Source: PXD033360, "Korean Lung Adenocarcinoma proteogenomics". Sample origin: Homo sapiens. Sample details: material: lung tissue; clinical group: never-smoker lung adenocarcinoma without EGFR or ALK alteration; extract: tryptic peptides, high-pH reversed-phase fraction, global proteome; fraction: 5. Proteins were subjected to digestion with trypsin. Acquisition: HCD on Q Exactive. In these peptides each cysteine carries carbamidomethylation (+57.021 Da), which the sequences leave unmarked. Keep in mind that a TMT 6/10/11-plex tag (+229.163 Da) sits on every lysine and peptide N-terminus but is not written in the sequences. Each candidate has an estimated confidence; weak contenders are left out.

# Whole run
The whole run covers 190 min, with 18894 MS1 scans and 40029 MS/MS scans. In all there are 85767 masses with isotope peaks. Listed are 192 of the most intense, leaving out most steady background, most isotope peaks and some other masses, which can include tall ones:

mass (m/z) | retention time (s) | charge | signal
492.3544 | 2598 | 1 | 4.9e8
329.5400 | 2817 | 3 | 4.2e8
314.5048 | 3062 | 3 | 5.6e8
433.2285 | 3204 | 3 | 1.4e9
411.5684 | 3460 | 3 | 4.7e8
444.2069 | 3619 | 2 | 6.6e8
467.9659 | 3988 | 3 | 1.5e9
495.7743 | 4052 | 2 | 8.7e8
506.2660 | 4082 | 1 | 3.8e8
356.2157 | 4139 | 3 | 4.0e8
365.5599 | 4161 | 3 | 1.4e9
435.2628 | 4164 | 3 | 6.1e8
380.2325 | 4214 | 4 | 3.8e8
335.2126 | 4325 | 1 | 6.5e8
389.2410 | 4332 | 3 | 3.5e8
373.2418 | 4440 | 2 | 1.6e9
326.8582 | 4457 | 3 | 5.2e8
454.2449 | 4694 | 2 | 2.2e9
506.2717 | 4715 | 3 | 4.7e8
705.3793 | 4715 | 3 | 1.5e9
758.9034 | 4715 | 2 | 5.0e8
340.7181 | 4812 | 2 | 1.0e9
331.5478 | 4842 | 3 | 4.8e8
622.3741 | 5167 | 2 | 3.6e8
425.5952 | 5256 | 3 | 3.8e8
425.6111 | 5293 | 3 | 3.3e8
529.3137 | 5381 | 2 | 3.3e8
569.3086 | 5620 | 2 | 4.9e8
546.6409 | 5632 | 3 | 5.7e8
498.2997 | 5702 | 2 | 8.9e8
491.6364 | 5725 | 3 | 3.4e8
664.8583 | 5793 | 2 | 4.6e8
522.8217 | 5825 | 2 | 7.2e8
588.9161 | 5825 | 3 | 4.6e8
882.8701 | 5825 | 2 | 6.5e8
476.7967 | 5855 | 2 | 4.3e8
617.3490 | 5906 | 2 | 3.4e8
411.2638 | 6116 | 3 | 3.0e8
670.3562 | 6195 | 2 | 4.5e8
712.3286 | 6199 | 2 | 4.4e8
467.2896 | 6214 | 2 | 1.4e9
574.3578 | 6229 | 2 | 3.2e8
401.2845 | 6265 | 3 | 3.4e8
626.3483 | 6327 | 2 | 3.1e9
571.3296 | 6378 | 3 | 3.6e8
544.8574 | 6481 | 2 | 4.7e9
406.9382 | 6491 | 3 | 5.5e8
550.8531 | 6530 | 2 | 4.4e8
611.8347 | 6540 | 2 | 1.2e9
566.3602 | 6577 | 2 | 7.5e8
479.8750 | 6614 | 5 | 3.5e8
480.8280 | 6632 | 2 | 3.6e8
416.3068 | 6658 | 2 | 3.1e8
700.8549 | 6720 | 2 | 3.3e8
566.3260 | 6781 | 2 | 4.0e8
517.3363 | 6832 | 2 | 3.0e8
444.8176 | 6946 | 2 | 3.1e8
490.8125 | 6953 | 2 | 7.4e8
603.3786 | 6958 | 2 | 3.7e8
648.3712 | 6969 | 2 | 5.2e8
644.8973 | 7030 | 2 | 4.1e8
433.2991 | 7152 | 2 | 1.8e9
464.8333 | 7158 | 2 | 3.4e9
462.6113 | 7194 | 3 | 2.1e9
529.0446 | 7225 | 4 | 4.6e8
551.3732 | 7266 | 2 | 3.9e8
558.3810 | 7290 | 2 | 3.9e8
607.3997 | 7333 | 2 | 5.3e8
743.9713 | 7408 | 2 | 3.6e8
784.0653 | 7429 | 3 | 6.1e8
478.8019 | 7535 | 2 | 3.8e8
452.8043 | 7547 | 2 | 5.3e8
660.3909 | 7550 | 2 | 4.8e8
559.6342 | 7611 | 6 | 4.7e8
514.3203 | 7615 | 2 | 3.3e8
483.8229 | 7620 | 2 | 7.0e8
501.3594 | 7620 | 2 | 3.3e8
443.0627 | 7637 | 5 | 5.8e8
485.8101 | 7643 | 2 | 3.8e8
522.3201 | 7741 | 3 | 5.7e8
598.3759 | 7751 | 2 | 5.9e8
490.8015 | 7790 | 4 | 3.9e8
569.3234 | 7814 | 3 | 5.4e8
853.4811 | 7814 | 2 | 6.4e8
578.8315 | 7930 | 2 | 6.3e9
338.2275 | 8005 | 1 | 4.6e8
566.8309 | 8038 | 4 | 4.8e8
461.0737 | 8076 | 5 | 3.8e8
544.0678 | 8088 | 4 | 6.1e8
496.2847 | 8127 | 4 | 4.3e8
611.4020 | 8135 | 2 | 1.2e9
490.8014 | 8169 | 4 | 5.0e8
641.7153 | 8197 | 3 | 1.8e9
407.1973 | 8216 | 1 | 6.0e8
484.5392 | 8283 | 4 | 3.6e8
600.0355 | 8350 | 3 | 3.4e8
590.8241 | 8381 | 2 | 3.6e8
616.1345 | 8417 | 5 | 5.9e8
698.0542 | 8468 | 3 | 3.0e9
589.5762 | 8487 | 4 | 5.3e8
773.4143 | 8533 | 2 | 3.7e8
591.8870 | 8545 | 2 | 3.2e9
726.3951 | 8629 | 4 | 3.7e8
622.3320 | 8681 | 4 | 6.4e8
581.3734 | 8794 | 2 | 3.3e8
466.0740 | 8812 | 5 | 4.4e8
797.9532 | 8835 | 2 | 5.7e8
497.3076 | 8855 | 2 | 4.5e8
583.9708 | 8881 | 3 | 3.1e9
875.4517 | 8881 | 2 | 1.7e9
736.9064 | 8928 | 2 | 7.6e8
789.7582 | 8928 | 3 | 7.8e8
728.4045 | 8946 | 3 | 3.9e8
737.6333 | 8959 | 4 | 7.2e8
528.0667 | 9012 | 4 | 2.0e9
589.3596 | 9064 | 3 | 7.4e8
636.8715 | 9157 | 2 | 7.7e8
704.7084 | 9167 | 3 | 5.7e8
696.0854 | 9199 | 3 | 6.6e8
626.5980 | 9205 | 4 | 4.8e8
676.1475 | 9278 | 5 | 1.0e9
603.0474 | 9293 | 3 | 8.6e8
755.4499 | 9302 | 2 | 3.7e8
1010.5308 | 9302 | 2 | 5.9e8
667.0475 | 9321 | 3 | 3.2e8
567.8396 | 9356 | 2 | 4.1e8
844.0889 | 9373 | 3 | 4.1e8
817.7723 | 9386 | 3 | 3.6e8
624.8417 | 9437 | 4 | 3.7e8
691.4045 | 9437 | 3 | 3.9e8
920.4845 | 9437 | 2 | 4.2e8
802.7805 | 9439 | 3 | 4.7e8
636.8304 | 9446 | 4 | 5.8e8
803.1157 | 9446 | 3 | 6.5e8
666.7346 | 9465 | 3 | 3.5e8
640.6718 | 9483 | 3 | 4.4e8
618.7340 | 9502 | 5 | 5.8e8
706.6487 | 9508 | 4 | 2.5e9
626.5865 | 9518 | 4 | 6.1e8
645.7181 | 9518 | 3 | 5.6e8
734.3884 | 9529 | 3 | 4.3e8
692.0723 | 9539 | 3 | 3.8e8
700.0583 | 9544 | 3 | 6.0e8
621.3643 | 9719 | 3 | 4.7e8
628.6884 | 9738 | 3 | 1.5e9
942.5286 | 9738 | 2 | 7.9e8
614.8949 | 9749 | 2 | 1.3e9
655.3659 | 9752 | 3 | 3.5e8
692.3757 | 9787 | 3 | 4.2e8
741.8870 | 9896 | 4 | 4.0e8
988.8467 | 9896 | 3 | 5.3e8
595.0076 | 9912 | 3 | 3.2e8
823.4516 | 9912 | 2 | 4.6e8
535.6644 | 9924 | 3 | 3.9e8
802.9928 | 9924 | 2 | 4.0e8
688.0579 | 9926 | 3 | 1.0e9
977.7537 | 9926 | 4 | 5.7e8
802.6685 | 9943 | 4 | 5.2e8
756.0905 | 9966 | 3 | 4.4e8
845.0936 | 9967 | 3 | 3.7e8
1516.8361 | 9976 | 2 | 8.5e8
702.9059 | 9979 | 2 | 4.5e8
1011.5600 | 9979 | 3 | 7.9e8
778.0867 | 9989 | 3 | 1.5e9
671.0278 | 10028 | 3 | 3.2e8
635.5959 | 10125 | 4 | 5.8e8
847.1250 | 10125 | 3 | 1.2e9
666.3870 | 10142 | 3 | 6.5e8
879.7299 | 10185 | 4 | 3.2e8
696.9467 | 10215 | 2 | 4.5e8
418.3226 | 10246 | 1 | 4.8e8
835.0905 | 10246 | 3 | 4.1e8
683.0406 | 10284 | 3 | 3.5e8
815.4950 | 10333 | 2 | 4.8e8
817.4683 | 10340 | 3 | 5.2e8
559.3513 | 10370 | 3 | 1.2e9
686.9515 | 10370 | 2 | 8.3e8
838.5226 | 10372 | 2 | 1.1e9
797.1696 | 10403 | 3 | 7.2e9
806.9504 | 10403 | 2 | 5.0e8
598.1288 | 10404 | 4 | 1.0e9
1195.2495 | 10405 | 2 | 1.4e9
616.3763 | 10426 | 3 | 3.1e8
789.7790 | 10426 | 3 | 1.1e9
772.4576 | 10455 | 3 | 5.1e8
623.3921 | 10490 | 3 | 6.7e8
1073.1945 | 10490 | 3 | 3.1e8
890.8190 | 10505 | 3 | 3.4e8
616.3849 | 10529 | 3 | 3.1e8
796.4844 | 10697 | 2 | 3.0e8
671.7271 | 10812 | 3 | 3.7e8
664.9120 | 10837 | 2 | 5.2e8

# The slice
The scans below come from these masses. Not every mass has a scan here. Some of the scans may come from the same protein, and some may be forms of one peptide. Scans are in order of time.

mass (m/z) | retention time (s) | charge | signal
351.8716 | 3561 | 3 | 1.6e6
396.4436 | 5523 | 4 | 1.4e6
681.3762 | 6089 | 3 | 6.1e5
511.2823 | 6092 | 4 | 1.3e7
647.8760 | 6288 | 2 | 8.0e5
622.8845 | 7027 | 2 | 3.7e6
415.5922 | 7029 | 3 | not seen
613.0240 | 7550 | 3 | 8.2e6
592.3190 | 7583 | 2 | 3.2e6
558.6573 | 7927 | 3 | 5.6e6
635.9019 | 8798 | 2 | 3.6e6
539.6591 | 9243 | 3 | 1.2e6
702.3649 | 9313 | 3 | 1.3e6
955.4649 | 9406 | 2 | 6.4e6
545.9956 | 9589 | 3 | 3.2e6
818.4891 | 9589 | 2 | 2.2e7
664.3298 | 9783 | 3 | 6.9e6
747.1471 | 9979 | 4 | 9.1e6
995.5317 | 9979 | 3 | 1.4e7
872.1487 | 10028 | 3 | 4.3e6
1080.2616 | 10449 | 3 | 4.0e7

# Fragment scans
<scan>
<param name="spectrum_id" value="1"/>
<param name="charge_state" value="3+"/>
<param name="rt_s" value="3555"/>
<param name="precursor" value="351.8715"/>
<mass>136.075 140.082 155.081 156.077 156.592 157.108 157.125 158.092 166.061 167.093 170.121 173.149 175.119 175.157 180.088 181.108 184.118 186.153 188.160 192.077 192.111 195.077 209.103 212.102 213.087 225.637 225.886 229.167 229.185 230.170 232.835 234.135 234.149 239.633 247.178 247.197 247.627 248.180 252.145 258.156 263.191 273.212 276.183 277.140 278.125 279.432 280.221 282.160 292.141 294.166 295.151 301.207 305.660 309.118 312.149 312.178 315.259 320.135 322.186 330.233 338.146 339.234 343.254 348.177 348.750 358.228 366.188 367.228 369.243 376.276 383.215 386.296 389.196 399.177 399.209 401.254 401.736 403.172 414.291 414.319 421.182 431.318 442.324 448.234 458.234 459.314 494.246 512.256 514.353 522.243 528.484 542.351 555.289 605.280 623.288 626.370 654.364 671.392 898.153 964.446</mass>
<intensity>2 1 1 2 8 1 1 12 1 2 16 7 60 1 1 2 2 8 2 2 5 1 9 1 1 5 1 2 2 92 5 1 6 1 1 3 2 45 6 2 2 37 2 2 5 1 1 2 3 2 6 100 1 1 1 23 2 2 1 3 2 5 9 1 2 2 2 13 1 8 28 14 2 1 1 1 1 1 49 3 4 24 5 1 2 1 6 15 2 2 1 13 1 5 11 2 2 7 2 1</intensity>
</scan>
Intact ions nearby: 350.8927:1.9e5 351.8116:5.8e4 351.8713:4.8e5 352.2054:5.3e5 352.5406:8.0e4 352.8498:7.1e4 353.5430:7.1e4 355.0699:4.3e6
Interpreted peaks:
mz,ion
156.59,y_2²⁺
157.11,y_1-H2O
158.09,y_1-NH3
175.12,y_1
181.11,internal AH-CO
192.11,y_3²⁺
209.10,internal AH
230.17,whole tag
247.63,y_4-H2O²⁺
273.21,a_1
294.17,y_2-H2O
295.15,y_2-NH3
301.21,b_1
312.15,y_5-NH3²⁺
312.18,y_2
320.14,internal EAH-H2O
338.15,internal EAH
366.19,y_3-NH3
383.22,y_3
386.30,a_2
414.29,b_2
494.25,y_4-H2O
512.26,y_4
514.35,a_3
542.35,b_3
623.29,y_5-NH3
654.36,b_4-NH3
671.39,b_4
Call: ALQEAHR (99%)

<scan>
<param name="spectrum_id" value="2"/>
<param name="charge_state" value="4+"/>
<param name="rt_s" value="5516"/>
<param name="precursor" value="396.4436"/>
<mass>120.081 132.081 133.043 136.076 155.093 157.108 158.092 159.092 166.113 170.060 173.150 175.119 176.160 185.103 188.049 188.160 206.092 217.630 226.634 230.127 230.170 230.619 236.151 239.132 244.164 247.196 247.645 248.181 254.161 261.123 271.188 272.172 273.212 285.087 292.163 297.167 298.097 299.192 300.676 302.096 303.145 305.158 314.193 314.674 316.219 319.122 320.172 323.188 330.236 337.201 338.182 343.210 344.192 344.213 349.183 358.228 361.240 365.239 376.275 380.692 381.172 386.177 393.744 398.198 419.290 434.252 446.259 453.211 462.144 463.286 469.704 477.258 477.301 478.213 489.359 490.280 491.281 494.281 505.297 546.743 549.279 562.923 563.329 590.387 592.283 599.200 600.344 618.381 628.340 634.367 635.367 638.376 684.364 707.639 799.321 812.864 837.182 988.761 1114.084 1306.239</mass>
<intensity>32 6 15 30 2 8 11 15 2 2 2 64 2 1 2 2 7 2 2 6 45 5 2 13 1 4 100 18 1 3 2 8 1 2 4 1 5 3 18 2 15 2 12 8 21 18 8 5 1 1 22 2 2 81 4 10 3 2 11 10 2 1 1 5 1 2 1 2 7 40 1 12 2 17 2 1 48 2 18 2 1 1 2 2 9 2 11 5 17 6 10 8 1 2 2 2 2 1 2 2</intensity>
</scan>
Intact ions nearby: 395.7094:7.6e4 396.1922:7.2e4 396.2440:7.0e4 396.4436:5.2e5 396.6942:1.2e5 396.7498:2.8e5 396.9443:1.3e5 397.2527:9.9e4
Interpreted peaks:
mz,ion
120.08,F immonium
133.04,C(cam) immonium
136.08,Y immonium
157.11,y_1-H2O
158.09,y_1-NH3
159.09,W immonium
166.11,y_2²⁺
175.12,y_1
230.17,whole tag
239.13,y_3-NH3²⁺
247.65,y_3²⁺
298.10,internal HC
305.16,y_4²⁺
314.19,y_2-NH3
314.67,b_3²⁺
316.22,a_1
320.17,internal YR
344.21,b_1
386.18,b_4-NH3²⁺
398.20,y_5²⁺
462.14,internal CWD
463.29,a_2
469.70,y_6-NH3²⁺
477.26,y_3-NH3
478.21,y_6²⁺
491.28,b_2
494.28,y_3
546.74,y_7²⁺
592.28,y_4-NH3
599.20,internal HCWD
600.34,a_3
628.34,b_3
Call: NFHCWDYRR (99%)

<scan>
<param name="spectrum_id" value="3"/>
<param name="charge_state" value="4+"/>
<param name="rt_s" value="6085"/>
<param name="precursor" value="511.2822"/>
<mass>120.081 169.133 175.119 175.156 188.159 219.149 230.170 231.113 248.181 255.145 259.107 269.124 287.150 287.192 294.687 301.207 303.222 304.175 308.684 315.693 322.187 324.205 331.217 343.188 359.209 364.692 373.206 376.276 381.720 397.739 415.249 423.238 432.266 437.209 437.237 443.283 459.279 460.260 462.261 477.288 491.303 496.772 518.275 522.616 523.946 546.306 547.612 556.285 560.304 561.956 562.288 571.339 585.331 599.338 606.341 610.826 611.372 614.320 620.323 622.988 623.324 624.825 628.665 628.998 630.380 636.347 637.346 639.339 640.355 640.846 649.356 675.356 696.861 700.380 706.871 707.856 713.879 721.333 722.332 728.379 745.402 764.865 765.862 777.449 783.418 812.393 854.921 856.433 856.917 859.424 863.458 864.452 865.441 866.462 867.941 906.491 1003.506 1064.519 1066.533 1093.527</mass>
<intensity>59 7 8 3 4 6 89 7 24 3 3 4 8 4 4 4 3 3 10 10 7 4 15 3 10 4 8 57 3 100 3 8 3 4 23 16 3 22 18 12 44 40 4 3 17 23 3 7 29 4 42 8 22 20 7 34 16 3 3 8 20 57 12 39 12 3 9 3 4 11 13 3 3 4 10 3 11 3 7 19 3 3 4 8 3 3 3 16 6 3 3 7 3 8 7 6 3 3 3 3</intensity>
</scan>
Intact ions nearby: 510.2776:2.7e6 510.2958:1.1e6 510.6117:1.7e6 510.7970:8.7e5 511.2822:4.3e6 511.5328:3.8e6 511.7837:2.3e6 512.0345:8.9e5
Interpreted peaks:
mz,ion
120.08,F immonium
230.17,whole tag
303.22,a_1
304.18,internal FR
308.68,b_3²⁺
315.69,y_3-NH3²⁺
324.21,y_3²⁺
331.22,b_1
364.69,b_4-NH3²⁺
373.21,b_4²⁺
376.28,y_1
397.74,y_4²⁺
432.27,a_2
437.24,b_5²⁺
460.26,b_2
462.26,y_5²⁺
491.30,y_2
556.29,b_11³⁺
560.30,b_7²⁺
585.33,y_7²⁺
599.34,b_3-NH3
624.83,b_8²⁺
630.38,y_3-NH3
640.36,y_8-H2O²⁺
640.85,y_8-NH3²⁺
649.36,y_8²⁺
713.88,y_9²⁺
728.38,b_4-NH3
745.40,b_4
777.45,y_4-NH3
783.42,y_10-NH3²⁺
856.43,b_5-NH3
906.49,y_5-NH3
1003.51,b_6-NH3
Call: TEREQFVEFRDK (99%)

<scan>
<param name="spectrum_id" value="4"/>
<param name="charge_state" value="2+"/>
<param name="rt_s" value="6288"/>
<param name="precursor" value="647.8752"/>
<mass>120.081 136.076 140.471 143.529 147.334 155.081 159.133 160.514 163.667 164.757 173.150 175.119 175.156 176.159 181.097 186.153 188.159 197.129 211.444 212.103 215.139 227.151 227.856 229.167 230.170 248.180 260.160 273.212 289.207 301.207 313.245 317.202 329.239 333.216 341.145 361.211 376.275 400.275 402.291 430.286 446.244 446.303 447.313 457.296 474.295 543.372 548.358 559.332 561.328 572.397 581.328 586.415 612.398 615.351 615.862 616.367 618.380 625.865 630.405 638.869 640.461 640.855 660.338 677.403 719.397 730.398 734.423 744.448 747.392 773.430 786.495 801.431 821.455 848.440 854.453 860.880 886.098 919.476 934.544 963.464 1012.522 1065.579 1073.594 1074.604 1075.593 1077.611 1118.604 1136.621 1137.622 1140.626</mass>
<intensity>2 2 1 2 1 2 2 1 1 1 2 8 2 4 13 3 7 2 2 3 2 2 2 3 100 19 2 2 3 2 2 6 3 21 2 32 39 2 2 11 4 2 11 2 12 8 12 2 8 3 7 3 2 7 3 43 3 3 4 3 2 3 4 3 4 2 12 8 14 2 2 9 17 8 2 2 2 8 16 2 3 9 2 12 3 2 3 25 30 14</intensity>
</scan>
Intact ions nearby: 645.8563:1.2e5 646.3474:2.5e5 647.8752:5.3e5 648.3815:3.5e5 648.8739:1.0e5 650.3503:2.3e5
Interpreted peaks:
mz,ion
230.17,whole tag
333.22,a_1
361.21,b_1
376.28,y_1
430.29,y_2-NH3
447.31,y_2
559.33,y_3-NH3
561.33,b_3
638.87,precursor-H2O²⁺
719.40,b_5
734.42,y_5
848.44,b_6
919.48,b_7
934.54,y_7
Call: MTVASEAK (85%) or other (15%)

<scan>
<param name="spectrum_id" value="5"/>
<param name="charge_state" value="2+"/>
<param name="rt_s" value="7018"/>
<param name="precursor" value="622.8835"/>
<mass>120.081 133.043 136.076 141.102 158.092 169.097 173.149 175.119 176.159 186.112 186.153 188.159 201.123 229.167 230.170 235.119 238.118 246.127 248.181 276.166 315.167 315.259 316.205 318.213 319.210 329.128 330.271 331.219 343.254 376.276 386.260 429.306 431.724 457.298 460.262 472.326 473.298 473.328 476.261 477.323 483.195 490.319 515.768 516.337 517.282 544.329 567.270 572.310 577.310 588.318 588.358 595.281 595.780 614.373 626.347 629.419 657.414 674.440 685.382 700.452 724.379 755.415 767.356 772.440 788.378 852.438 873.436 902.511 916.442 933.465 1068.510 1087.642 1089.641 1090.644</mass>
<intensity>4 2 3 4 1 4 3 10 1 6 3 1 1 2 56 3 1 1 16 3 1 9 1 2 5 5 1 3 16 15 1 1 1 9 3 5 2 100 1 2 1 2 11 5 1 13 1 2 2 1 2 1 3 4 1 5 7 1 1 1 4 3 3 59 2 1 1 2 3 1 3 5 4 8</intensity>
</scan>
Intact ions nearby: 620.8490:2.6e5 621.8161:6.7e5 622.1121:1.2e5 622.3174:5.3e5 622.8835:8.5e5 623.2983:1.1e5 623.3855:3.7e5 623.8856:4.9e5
Interpreted peaks:
mz,ion
201.12,internal SI
230.17,whole tag
315.17,internal NSI
315.26,a_1
343.25,b_1
376.28,y_1
429.31,a_2
457.30,b_2
473.33,y_2
516.34,a_3
544.33,b_3
588.36,y_3
614.37,precursor-NH3²⁺
629.42,a_4
657.41,b_4
755.42,b_5-NH3
772.44,b_5
902.51,y_6
Call: LNSIDPK (98%)

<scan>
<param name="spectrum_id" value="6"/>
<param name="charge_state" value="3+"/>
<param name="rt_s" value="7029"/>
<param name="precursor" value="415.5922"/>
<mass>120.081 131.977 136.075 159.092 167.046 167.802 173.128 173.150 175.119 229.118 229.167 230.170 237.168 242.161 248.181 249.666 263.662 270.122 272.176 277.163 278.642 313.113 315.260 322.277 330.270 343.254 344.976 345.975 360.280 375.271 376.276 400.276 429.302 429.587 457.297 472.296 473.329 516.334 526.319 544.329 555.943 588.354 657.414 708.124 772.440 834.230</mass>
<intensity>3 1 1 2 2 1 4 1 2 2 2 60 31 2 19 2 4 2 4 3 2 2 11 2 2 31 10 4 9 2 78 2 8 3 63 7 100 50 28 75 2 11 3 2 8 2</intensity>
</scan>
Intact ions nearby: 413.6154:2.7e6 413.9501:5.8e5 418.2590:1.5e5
Same neutral mass as scan 5, in a different charge state and at about the same time. The peaks in common include scan 5's b_1, b_2, b_3, b_4, b_5, y_1, y_2 and y_3.
Interpreted peaks:
mz,ion
229.12,internal ID
230.17,whole tag
237.17,y_2²⁺
315.26,a_1
343.25,b_1
376.28,y_1
429.30,a_2
457.30,b_2
473.33,y_2
516.33,a_3
526.32,b_3-H2O
544.33,b_3
588.35,y_3
657.41,b_4
772.44,b_5
Call: LNSIDPK (99%)

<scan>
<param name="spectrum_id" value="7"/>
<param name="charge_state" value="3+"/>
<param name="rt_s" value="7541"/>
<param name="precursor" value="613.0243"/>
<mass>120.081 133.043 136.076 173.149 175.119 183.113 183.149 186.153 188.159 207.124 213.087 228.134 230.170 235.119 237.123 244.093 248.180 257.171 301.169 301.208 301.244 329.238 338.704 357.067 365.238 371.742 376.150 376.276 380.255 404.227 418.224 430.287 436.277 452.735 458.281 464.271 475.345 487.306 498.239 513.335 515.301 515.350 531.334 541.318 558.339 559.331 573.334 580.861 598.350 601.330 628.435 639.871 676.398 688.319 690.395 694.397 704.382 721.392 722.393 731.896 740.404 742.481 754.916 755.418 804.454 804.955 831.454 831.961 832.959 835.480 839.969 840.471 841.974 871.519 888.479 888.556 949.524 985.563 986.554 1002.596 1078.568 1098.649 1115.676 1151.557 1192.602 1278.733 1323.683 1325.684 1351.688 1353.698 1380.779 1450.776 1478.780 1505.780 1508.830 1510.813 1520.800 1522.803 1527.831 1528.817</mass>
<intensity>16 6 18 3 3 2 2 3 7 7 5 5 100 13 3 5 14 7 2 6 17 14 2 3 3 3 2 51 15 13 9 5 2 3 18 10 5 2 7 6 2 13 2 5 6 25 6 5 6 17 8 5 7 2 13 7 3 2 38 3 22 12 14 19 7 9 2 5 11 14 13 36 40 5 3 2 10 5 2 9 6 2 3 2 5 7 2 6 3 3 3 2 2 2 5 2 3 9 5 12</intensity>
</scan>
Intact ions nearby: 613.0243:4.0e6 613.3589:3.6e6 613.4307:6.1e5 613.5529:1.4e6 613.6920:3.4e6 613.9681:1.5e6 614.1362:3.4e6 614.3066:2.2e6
Interpreted peaks:
mz,ion
136.08,Y immonium
230.17,whole tag
301.24,a_1
329.24,b_1
371.74,y_4-NH3²⁺
376.28,y_1
380.26,y_4²⁺
430.29,a_2
458.28,b_2
515.35,y_2-NH3
531.33,a_3
541.32,b_3-H2O
558.34,y_7²⁺
559.33,b_3
628.44,y_3-NH3
639.87,y_8²⁺
690.40,y_9²⁺
694.40,a_4
704.38,b_4-H2O
722.39,b_4
742.48,y_4-NH3
754.92,y_10²⁺
755.42,y_10²⁺ M+1
835.48,b_5
871.52,y_5-NH3
888.56,y_5
949.52,b_6
985.56,y_6-NH3
1002.60,y_6
1078.57,b_7
1098.65,y_7-NH3
1115.68,y_7
1192.60,b_8
1278.73,y_8
1508.83,y_10
Call: VETYLNENLRK (99%)

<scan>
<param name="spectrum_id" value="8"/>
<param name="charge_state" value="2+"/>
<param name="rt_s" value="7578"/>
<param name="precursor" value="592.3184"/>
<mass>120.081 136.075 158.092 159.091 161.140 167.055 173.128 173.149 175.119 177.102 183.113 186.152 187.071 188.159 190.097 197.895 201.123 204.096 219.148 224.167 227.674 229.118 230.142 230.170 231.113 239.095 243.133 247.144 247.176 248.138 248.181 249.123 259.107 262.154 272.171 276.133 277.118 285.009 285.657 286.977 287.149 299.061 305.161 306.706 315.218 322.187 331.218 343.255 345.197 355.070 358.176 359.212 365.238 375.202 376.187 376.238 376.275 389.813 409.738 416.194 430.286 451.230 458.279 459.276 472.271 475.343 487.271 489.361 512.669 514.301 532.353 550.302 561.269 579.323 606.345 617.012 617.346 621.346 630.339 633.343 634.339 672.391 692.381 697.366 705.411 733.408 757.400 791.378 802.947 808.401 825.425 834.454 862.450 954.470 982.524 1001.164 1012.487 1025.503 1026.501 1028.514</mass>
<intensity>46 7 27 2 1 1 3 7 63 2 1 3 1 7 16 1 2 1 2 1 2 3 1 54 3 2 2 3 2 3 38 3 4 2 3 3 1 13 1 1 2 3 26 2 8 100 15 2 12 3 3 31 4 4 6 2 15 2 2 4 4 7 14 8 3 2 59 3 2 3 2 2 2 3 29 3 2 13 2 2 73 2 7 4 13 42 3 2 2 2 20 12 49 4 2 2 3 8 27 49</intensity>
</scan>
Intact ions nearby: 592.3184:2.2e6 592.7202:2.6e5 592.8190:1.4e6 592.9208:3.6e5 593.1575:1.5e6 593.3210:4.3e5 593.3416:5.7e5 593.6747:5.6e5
Interpreted peaks:
mz,ion
120.08,F immonium
158.09,y_1-NH3
175.12,y_1
201.12,internal VE-CO
219.15,internal FV-CO
229.12,internal VE
230.17,whole tag
247.14,internal FV
248.14,internal QF-CO
249.12,internal EF-CO
259.11,internal EF-H2O
276.13,internal QF
277.12,internal EF
305.16,y_2-NH3
322.19,y_2
331.22,a_1
358.18,internal FVE-H2O
359.21,b_1
375.20,internal QFV
376.19,internal FVE
451.23,y_3
459.28,a_2
487.27,b_2
550.30,y_4
606.35,a_3
634.34,b_3
697.37,y_5
705.41,a_4
733.41,b_4
808.40,y_6-NH3
825.43,y_6
834.45,a_5
862.45,b_5
Call: EQFVEFR (99%)

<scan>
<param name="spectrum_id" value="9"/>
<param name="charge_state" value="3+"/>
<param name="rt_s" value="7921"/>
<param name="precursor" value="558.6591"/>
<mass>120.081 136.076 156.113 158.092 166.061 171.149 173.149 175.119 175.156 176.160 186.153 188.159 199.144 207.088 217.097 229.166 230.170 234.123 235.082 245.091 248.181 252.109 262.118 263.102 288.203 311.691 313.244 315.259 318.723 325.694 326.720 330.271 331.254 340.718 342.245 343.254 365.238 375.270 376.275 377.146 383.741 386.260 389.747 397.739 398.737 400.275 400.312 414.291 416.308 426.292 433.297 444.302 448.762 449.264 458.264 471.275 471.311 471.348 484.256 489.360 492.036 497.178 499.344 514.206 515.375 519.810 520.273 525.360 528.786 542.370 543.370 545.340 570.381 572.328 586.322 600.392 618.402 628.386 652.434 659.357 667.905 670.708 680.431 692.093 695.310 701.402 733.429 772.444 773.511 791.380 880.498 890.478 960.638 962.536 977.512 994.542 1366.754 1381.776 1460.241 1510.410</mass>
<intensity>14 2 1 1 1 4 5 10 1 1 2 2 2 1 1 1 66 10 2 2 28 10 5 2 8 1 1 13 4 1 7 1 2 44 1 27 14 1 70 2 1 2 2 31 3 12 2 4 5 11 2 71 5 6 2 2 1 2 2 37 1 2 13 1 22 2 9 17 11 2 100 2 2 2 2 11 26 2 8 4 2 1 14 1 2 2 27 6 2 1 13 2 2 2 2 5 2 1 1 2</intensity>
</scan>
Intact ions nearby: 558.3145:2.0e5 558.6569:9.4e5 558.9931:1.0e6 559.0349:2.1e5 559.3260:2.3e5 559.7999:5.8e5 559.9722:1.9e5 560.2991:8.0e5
Interpreted peaks:
mz,ion
120.08,F immonium
230.17,whole tag
234.12,internal NF-CO
252.11,internal HN
262.12,internal NF
263.10,internal FD
315.26,a_1
340.72,b_4²⁺
343.25,b_1
376.28,y_1
377.15,internal NFD
397.74,b_5²⁺
416.31,a_2
426.29,b_2-H2O
444.30,b_2
471.28,b_6²⁺
471.35,y_2-H2O
489.36,y_2
514.21,internal HNFD
515.38,a_3
520.27,b_7-NH3²⁺
525.36,b_3-H2O
528.79,b_7²⁺
543.37,b_3
600.39,y_3-H2O
618.40,y_3
652.43,a_4
680.43,b_4
733.43,y_4
880.50,y_5
977.51,y_6-NH3
994.54,y_6
Call: LTVHNFDELK (99%)

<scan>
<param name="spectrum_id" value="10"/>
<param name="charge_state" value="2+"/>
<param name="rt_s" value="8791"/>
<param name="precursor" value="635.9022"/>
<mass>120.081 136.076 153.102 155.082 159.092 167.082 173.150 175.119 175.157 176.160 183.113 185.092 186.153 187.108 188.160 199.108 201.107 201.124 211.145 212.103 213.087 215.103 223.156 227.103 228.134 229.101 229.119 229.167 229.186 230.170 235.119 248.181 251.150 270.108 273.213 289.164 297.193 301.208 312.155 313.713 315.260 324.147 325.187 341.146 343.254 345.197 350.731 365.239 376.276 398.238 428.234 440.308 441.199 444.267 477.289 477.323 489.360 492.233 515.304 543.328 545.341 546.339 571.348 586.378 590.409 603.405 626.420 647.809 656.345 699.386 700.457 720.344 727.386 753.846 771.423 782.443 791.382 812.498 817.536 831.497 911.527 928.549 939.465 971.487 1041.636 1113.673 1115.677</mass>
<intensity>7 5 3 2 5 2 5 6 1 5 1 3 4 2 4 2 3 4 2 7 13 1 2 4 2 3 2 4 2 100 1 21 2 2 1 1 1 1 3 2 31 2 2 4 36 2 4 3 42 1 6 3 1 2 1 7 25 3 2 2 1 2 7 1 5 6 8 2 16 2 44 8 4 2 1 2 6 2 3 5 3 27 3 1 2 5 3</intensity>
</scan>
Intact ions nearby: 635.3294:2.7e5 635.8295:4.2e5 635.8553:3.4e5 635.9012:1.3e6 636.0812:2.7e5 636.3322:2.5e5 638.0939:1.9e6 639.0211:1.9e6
Interpreted peaks:
mz,ion
230.17,whole tag
315.26,a_1
325.19,internal PNL
343.25,b_1
350.73,y_4²⁺
376.28,y_1
440.31,b_2
489.36,y_2
571.35,b_3
586.38,y_3-NH3
603.41,y_3
700.46,y_4
782.44,b_5
831.50,y_5
911.53,y_6-NH3
928.55,y_6
Call: LPMPNLK (99%)

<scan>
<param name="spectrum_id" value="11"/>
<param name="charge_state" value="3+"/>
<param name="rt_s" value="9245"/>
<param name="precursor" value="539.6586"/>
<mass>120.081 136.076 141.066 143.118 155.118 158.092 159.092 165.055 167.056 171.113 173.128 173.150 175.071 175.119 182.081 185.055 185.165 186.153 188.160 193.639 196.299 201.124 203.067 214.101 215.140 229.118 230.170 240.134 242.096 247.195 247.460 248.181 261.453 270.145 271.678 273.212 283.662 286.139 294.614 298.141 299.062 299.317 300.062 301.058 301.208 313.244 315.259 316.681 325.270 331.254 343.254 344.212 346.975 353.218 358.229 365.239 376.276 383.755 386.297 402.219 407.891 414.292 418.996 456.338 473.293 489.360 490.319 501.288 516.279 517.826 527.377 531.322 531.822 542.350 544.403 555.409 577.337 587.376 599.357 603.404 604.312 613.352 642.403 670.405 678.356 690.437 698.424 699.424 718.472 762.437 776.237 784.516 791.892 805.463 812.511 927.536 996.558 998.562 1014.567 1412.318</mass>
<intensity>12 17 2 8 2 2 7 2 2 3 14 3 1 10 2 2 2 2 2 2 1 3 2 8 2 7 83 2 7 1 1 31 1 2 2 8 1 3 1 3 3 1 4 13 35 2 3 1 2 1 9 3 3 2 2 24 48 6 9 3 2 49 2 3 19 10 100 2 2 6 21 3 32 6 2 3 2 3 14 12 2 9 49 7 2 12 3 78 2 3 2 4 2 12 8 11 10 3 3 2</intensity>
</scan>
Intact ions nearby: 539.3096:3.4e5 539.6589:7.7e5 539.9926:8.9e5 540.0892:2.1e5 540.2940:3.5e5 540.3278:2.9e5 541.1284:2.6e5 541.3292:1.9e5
Interpreted peaks:
mz,ion
143.12,internal GI-CO
171.11,internal GI
173.13,internal SI-CO
175.07,internal DS-CO
185.06,internal DS-H2O
201.12,internal SI
203.07,internal DS
229.12,internal LN(+0.98)
230.17,whole tag
273.21,a_1
286.14,internal LN(+0.98)G
301.21,b_1
376.28,y_1
386.30,a_2
414.29,b_2
473.29,y_2-NH3
490.32,y_2
527.38,b_3
603.40,y_3
642.40,b_4
690.44,y_4
699.42,b_5
784.52,a_6
805.46,y_5
812.51,b_6
927.54,b_7
996.56,b_8-H2O
1014.57,b_8
Call: AILN(+0.98)GIDSINK (99%)

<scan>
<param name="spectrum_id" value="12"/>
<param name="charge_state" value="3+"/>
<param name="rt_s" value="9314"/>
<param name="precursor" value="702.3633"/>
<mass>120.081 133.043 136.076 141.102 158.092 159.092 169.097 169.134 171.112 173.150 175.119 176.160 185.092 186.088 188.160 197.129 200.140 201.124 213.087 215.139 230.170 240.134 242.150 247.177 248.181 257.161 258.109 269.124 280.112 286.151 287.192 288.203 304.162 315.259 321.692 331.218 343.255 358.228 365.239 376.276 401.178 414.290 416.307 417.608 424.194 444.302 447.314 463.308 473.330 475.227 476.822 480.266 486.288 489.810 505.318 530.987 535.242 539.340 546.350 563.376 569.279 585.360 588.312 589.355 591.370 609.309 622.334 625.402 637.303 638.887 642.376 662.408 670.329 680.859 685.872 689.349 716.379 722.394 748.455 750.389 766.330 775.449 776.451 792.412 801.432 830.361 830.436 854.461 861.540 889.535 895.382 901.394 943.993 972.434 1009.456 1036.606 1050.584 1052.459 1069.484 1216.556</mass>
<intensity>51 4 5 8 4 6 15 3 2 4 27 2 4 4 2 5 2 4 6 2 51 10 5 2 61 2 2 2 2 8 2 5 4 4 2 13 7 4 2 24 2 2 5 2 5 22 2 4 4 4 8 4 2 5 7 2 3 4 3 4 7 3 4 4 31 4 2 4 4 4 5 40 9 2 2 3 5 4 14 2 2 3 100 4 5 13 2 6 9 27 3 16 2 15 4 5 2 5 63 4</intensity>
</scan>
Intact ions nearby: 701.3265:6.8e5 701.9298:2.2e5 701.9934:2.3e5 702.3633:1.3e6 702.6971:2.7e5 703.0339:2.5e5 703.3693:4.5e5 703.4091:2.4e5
Interpreted peaks:
mz,ion
120.08,F immonium
133.04,C(cam) immonium
141.10,internal PA-CO
158.09,y_1-NH3
169.10,internal PA
175.12,y_1
186.09,internal AN
230.17,whole tag
240.13,internal PAA
286.15,y_2-H2O
304.16,y_2
331.22,b_1
416.31,a_2
424.19,y_3-NH3
444.30,b_2
535.24,y_10²⁺
563.38,a_3
569.28,y_5
591.37,b_3
662.41,b_4
670.33,y_6
748.46,a_5
776.45,b_5
830.36,y_7
861.54,a_6
889.54,b_6
901.39,y_8
972.43,y_9
1036.61,b_7
1052.46,y_10-NH3
1069.48,y_10
1216.56,y_11
Call: TIFANLFPAACTGAHER (99%)

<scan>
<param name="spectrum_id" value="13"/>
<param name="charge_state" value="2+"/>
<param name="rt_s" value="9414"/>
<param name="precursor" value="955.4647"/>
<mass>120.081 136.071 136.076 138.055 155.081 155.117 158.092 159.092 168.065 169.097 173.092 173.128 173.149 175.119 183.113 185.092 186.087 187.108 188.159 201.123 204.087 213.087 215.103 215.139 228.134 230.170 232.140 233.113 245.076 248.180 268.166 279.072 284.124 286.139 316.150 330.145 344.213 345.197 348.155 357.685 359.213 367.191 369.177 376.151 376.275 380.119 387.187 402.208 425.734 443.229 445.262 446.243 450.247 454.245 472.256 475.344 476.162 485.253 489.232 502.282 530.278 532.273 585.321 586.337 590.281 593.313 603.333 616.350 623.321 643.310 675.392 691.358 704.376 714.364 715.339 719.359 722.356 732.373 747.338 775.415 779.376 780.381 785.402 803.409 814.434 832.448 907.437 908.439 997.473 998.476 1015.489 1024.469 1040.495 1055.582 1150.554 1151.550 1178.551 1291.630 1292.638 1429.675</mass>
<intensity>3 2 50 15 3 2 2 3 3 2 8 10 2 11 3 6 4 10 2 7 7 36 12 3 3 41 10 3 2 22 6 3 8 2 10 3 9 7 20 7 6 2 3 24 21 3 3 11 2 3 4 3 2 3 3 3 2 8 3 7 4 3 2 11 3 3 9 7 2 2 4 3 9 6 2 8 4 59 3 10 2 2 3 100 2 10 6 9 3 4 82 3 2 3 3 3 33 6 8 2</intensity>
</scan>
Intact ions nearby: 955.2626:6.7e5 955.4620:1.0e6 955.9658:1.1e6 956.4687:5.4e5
Interpreted peaks:
mz,ion
136.08,Y immonium
155.08,internal AT-H2O
169.10,internal AP
173.09,internal AT
173.13,internal TV-CO
183.11,internal TV-H2O
185.09,internal PD-CO
201.12,internal TV
213.09,internal PD
215.10,y_2-H2O
230.17,whole tag
233.11,y_2
284.12,internal APD
316.15,internal TVD
344.21,b_1
376.15,internal PDY
387.19,internal ATVD
445.26,b_2
485.25,b_3-NH3
489.23,internal PDYL
502.28,b_3
585.32,b_4-H2O
603.33,b_4
704.38,a_5
714.36,b_5-H2O
715.34,b_5-NH3
732.37,b_5
775.42,a_6
785.40,b_6-H2O
803.41,b_6
997.47,b_8-H2O
998.48,b_8-H2O M+1
1015.49,b_8
1150.55,a_9
1151.55,a_9 M+1
1178.55,b_9
1291.63,b_10
1292.64,b_10 M+1
Call: NTGTEAPDYLATVDVD (99%)

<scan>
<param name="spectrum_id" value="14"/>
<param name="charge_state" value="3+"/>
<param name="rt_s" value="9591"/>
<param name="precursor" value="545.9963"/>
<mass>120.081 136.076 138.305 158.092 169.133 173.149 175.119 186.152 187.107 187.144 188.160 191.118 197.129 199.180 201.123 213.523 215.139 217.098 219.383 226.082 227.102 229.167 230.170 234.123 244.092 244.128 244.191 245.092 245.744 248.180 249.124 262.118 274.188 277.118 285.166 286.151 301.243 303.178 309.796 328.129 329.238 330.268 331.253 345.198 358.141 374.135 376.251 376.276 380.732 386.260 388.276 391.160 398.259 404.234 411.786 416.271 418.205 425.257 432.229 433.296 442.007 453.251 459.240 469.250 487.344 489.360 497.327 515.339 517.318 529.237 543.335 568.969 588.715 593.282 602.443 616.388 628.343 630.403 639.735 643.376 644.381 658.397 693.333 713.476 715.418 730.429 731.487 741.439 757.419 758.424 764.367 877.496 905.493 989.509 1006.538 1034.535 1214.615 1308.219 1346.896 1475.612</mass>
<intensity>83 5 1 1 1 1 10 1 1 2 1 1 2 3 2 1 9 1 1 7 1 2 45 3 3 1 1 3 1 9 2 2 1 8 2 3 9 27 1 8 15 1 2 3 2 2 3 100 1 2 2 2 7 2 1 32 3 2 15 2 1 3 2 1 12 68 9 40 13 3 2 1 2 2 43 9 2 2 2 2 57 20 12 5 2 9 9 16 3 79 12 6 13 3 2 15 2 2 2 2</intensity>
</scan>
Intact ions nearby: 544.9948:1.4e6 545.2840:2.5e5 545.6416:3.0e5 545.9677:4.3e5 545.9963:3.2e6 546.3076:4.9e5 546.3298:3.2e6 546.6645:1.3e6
Interpreted peaks:
mz,ion
120.08,F immonium
187.11,internal SV
226.08,internal EN-H2O
230.17,whole tag
234.12,internal NF-CO
244.09,internal EN
249.12,internal FE-CO
262.12,internal NF
277.12,internal FE
301.24,a_1
329.24,b_1
376.28,y_1
388.28,a_2
391.16,internal ENF
398.26,b_2-H2O
416.27,b_2
487.34,a_3
489.36,y_2
497.33,b_3-H2O
515.34,b_3
602.44,y_3
616.39,a_4
644.38,b_4
713.48,y_4-H2O
730.43,a_5
731.49,y_4
758.42,b_5
877.50,a_6
905.49,b_6
1006.54,a_7
1034.54,b_7
Call: VSVENFELLK (99%)

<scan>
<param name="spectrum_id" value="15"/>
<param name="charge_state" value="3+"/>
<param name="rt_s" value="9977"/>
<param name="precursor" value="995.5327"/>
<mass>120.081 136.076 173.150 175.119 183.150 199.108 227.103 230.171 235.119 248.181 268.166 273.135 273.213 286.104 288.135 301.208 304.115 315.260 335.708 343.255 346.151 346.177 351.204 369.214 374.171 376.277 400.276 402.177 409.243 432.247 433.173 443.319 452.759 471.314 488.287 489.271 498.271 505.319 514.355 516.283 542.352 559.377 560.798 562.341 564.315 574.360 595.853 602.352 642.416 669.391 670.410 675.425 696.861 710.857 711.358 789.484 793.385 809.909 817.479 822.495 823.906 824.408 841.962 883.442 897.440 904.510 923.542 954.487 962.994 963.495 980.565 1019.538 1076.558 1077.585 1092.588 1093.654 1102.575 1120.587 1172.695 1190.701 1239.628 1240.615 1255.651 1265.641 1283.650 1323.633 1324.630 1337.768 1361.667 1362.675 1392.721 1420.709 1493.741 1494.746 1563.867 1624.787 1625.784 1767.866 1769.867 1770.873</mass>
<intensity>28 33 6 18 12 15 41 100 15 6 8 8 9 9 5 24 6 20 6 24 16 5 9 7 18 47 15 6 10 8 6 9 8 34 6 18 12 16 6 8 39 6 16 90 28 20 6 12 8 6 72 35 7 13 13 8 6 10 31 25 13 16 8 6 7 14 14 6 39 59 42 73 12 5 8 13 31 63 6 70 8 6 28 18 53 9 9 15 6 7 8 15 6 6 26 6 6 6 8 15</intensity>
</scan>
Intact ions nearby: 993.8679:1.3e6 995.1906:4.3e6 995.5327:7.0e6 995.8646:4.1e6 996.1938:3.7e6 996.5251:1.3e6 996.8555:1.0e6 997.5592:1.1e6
Interpreted peaks:
mz,ion
120.08,F immonium
136.08,Y immonium
199.11,internal PE-CO
227.10,internal PE
230.17,whole tag
235.12,internal HP
268.17,internal PLG
286.10,internal SDT-H2O
304.12,internal SDT
315.26,a_1
343.26,b_1
369.21,internal PLGT
374.17,internal PEF
376.28,y_1
400.28,b_2
402.18,internal TYH
443.32,a_3
471.31,b_3
488.29,y_2-NH3
505.32,y_2
514.36,a_4
516.28,internal PLGTF
542.35,b_4
562.34,y_3
595.85,y_9²⁺
642.42,a_5
669.39,y_10²⁺
670.41,b_5
675.43,y_4
710.86,b_11²⁺
711.36,b_11²⁺ M+1
789.48,a_6
817.48,b_6
822.50,y_5
823.91,b_13²⁺
824.41,b_13²⁺ M+1
841.96,y_13-H2O²⁺
897.44,b_14²⁺
904.51,b_7
923.54,y_6
980.57,y_7
1019.54,b_8
1092.59,a_9
1093.65,y_8
1102.58,b_9-H2O
1120.59,b_9
1172.70,y_9-H2O
1190.70,y_9
1255.65,a_10
1265.64,b_10-H2O
1283.65,b_10
1337.77,y_10
1392.72,a_11
1420.71,b_11
1563.87,y_12
Call: IGAAQFSDTYHPEFPLGTFIGEK via the M+1 peak (90%)

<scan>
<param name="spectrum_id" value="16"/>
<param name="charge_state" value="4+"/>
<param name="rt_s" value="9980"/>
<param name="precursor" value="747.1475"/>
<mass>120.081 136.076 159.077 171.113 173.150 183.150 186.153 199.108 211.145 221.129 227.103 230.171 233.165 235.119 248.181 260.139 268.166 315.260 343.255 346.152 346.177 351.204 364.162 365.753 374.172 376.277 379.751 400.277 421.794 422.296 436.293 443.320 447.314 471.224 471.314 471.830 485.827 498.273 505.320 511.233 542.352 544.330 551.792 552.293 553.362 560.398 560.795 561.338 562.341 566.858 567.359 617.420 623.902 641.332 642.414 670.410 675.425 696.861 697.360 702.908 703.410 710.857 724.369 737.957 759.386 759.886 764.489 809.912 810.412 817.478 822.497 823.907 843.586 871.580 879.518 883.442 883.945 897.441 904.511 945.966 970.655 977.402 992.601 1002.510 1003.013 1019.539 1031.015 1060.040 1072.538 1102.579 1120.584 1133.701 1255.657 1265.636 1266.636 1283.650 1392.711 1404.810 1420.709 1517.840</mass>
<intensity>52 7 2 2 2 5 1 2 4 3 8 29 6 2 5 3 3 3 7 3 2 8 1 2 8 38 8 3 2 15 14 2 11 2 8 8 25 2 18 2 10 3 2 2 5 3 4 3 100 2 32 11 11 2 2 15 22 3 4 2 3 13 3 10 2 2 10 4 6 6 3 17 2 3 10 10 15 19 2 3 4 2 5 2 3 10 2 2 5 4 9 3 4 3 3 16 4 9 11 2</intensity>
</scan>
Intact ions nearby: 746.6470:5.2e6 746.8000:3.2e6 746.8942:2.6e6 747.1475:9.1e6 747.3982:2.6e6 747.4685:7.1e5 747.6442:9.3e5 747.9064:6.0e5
Interpreted peaks:
mz,ion
120.08,F immonium
136.08,Y immonium
159.08,internal GT
171.11,internal LG
183.15,internal PL-CO
199.11,internal PE-CO
211.15,internal PL
227.10,internal PE
230.17,whole tag
235.12,internal HP
268.17,internal PLG
315.26,a_1
343.26,b_1
346.15,internal HPE-H2O
364.16,internal HPE
374.17,internal PEF
376.28,y_1
400.28,b_2
443.32,a_3
471.22,internal PEFP
471.31,b_3
505.32,y_2
511.23,internal HPEF
542.35,b_4
544.33,y_3-H2O
562.34,y_3
641.33,internal PEFPLG
642.41,a_5
670.41,b_5
675.43,y_4
710.86,b_11²⁺
759.39,b_12²⁺
759.89,b_12²⁺ M+1
817.48,b_6
822.50,y_5
823.91,b_13²⁺
897.44,b_14²⁺
904.51,b_7
945.97,b_15²⁺
1002.51,b_16²⁺
1003.01,b_16²⁺ M+1
1019.54,b_8
1031.02,b_17²⁺
1072.54,b_18-H2O²⁺
1102.58,b_9-H2O
1120.58,b_9
1255.66,a_10
1265.64,b_10-H2O
1266.64,b_10-H2O M+1
1283.65,b_10
1392.71,a_11
1420.71,b_11
Call: IGAAQFSDTYHPEFPLGTFIGEK via the M+2 peak (99%)

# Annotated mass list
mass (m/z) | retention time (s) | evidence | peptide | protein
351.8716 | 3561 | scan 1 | ALQEAHR | COL6A6 (or a close relative)
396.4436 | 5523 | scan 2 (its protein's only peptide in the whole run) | NFHCWDYRR | RABGGTA (rests on one peptide)
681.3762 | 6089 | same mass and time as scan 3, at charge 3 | TEREQFVEFRDK | CALU
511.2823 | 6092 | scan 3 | TEREQFVEFRDK | CALU
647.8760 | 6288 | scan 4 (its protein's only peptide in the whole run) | MTVASEAK | FAN1 (rests on one peptide)
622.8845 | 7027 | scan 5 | LNSIDPK | COL6A6
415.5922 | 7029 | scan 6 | LNSIDPK | COL6A6
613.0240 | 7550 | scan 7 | VETYLNENLRK | SMC3
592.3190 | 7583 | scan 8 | EQFVEFR | CALU
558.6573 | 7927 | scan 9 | LTVHNFDELK | COL6A6
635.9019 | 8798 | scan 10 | LPMPNLK | SELENBP1
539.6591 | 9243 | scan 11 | AILN(+0.98)GIDSINK | SMC3
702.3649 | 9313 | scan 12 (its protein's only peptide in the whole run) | TIFANLFPAACTGAHER | NME3 (rests on one peptide)
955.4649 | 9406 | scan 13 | NTGTEAPDYLATVDVD | SELENBP1
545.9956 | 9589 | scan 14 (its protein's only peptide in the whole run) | VSVENFELLK | RPS6KA4 (rests on one peptide)
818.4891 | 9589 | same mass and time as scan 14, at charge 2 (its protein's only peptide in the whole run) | VSVENFELLK | RPS6KA4 (rests on one peptide)
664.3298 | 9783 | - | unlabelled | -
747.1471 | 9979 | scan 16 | IGAAQFSDTYHPEFPLGTFIGEK via the M+2 peak | COL6A6
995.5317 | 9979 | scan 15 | IGAAQFSDTYHPEFPLGTFIGEK via the M+1 peak | COL6A6
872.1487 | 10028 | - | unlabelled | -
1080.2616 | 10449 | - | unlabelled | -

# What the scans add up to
- Scans 1, 5, 6, 9, 15 and 16: 4 peptides of Collagen alpha-6(VI) chain (COL6A6, A6NMZ7). These scans cover residues 110-116, 1039-1061, 1156-1165 and 2185-2191 of its 2263 residues. 1 of the peptides could also come from a close relative.
- Scans 3 and 8: 2 peptides of Calumenin (CALU, O43852). These scans cover residues 232-243 of its 315 residues.
- Scans 7 and 11: 2 peptides of Structural maintenance of chromosomes protein 3 (SMC3, Q9UQE7). These scans cover residues 504-514 and 828-838 of its 1217 residues.
- Scans 10 and 13: 2 peptides of Methanethiol oxidase (SELENBP1, Q13228). These scans cover residues 35-50 and 63-69 of its 472 residues.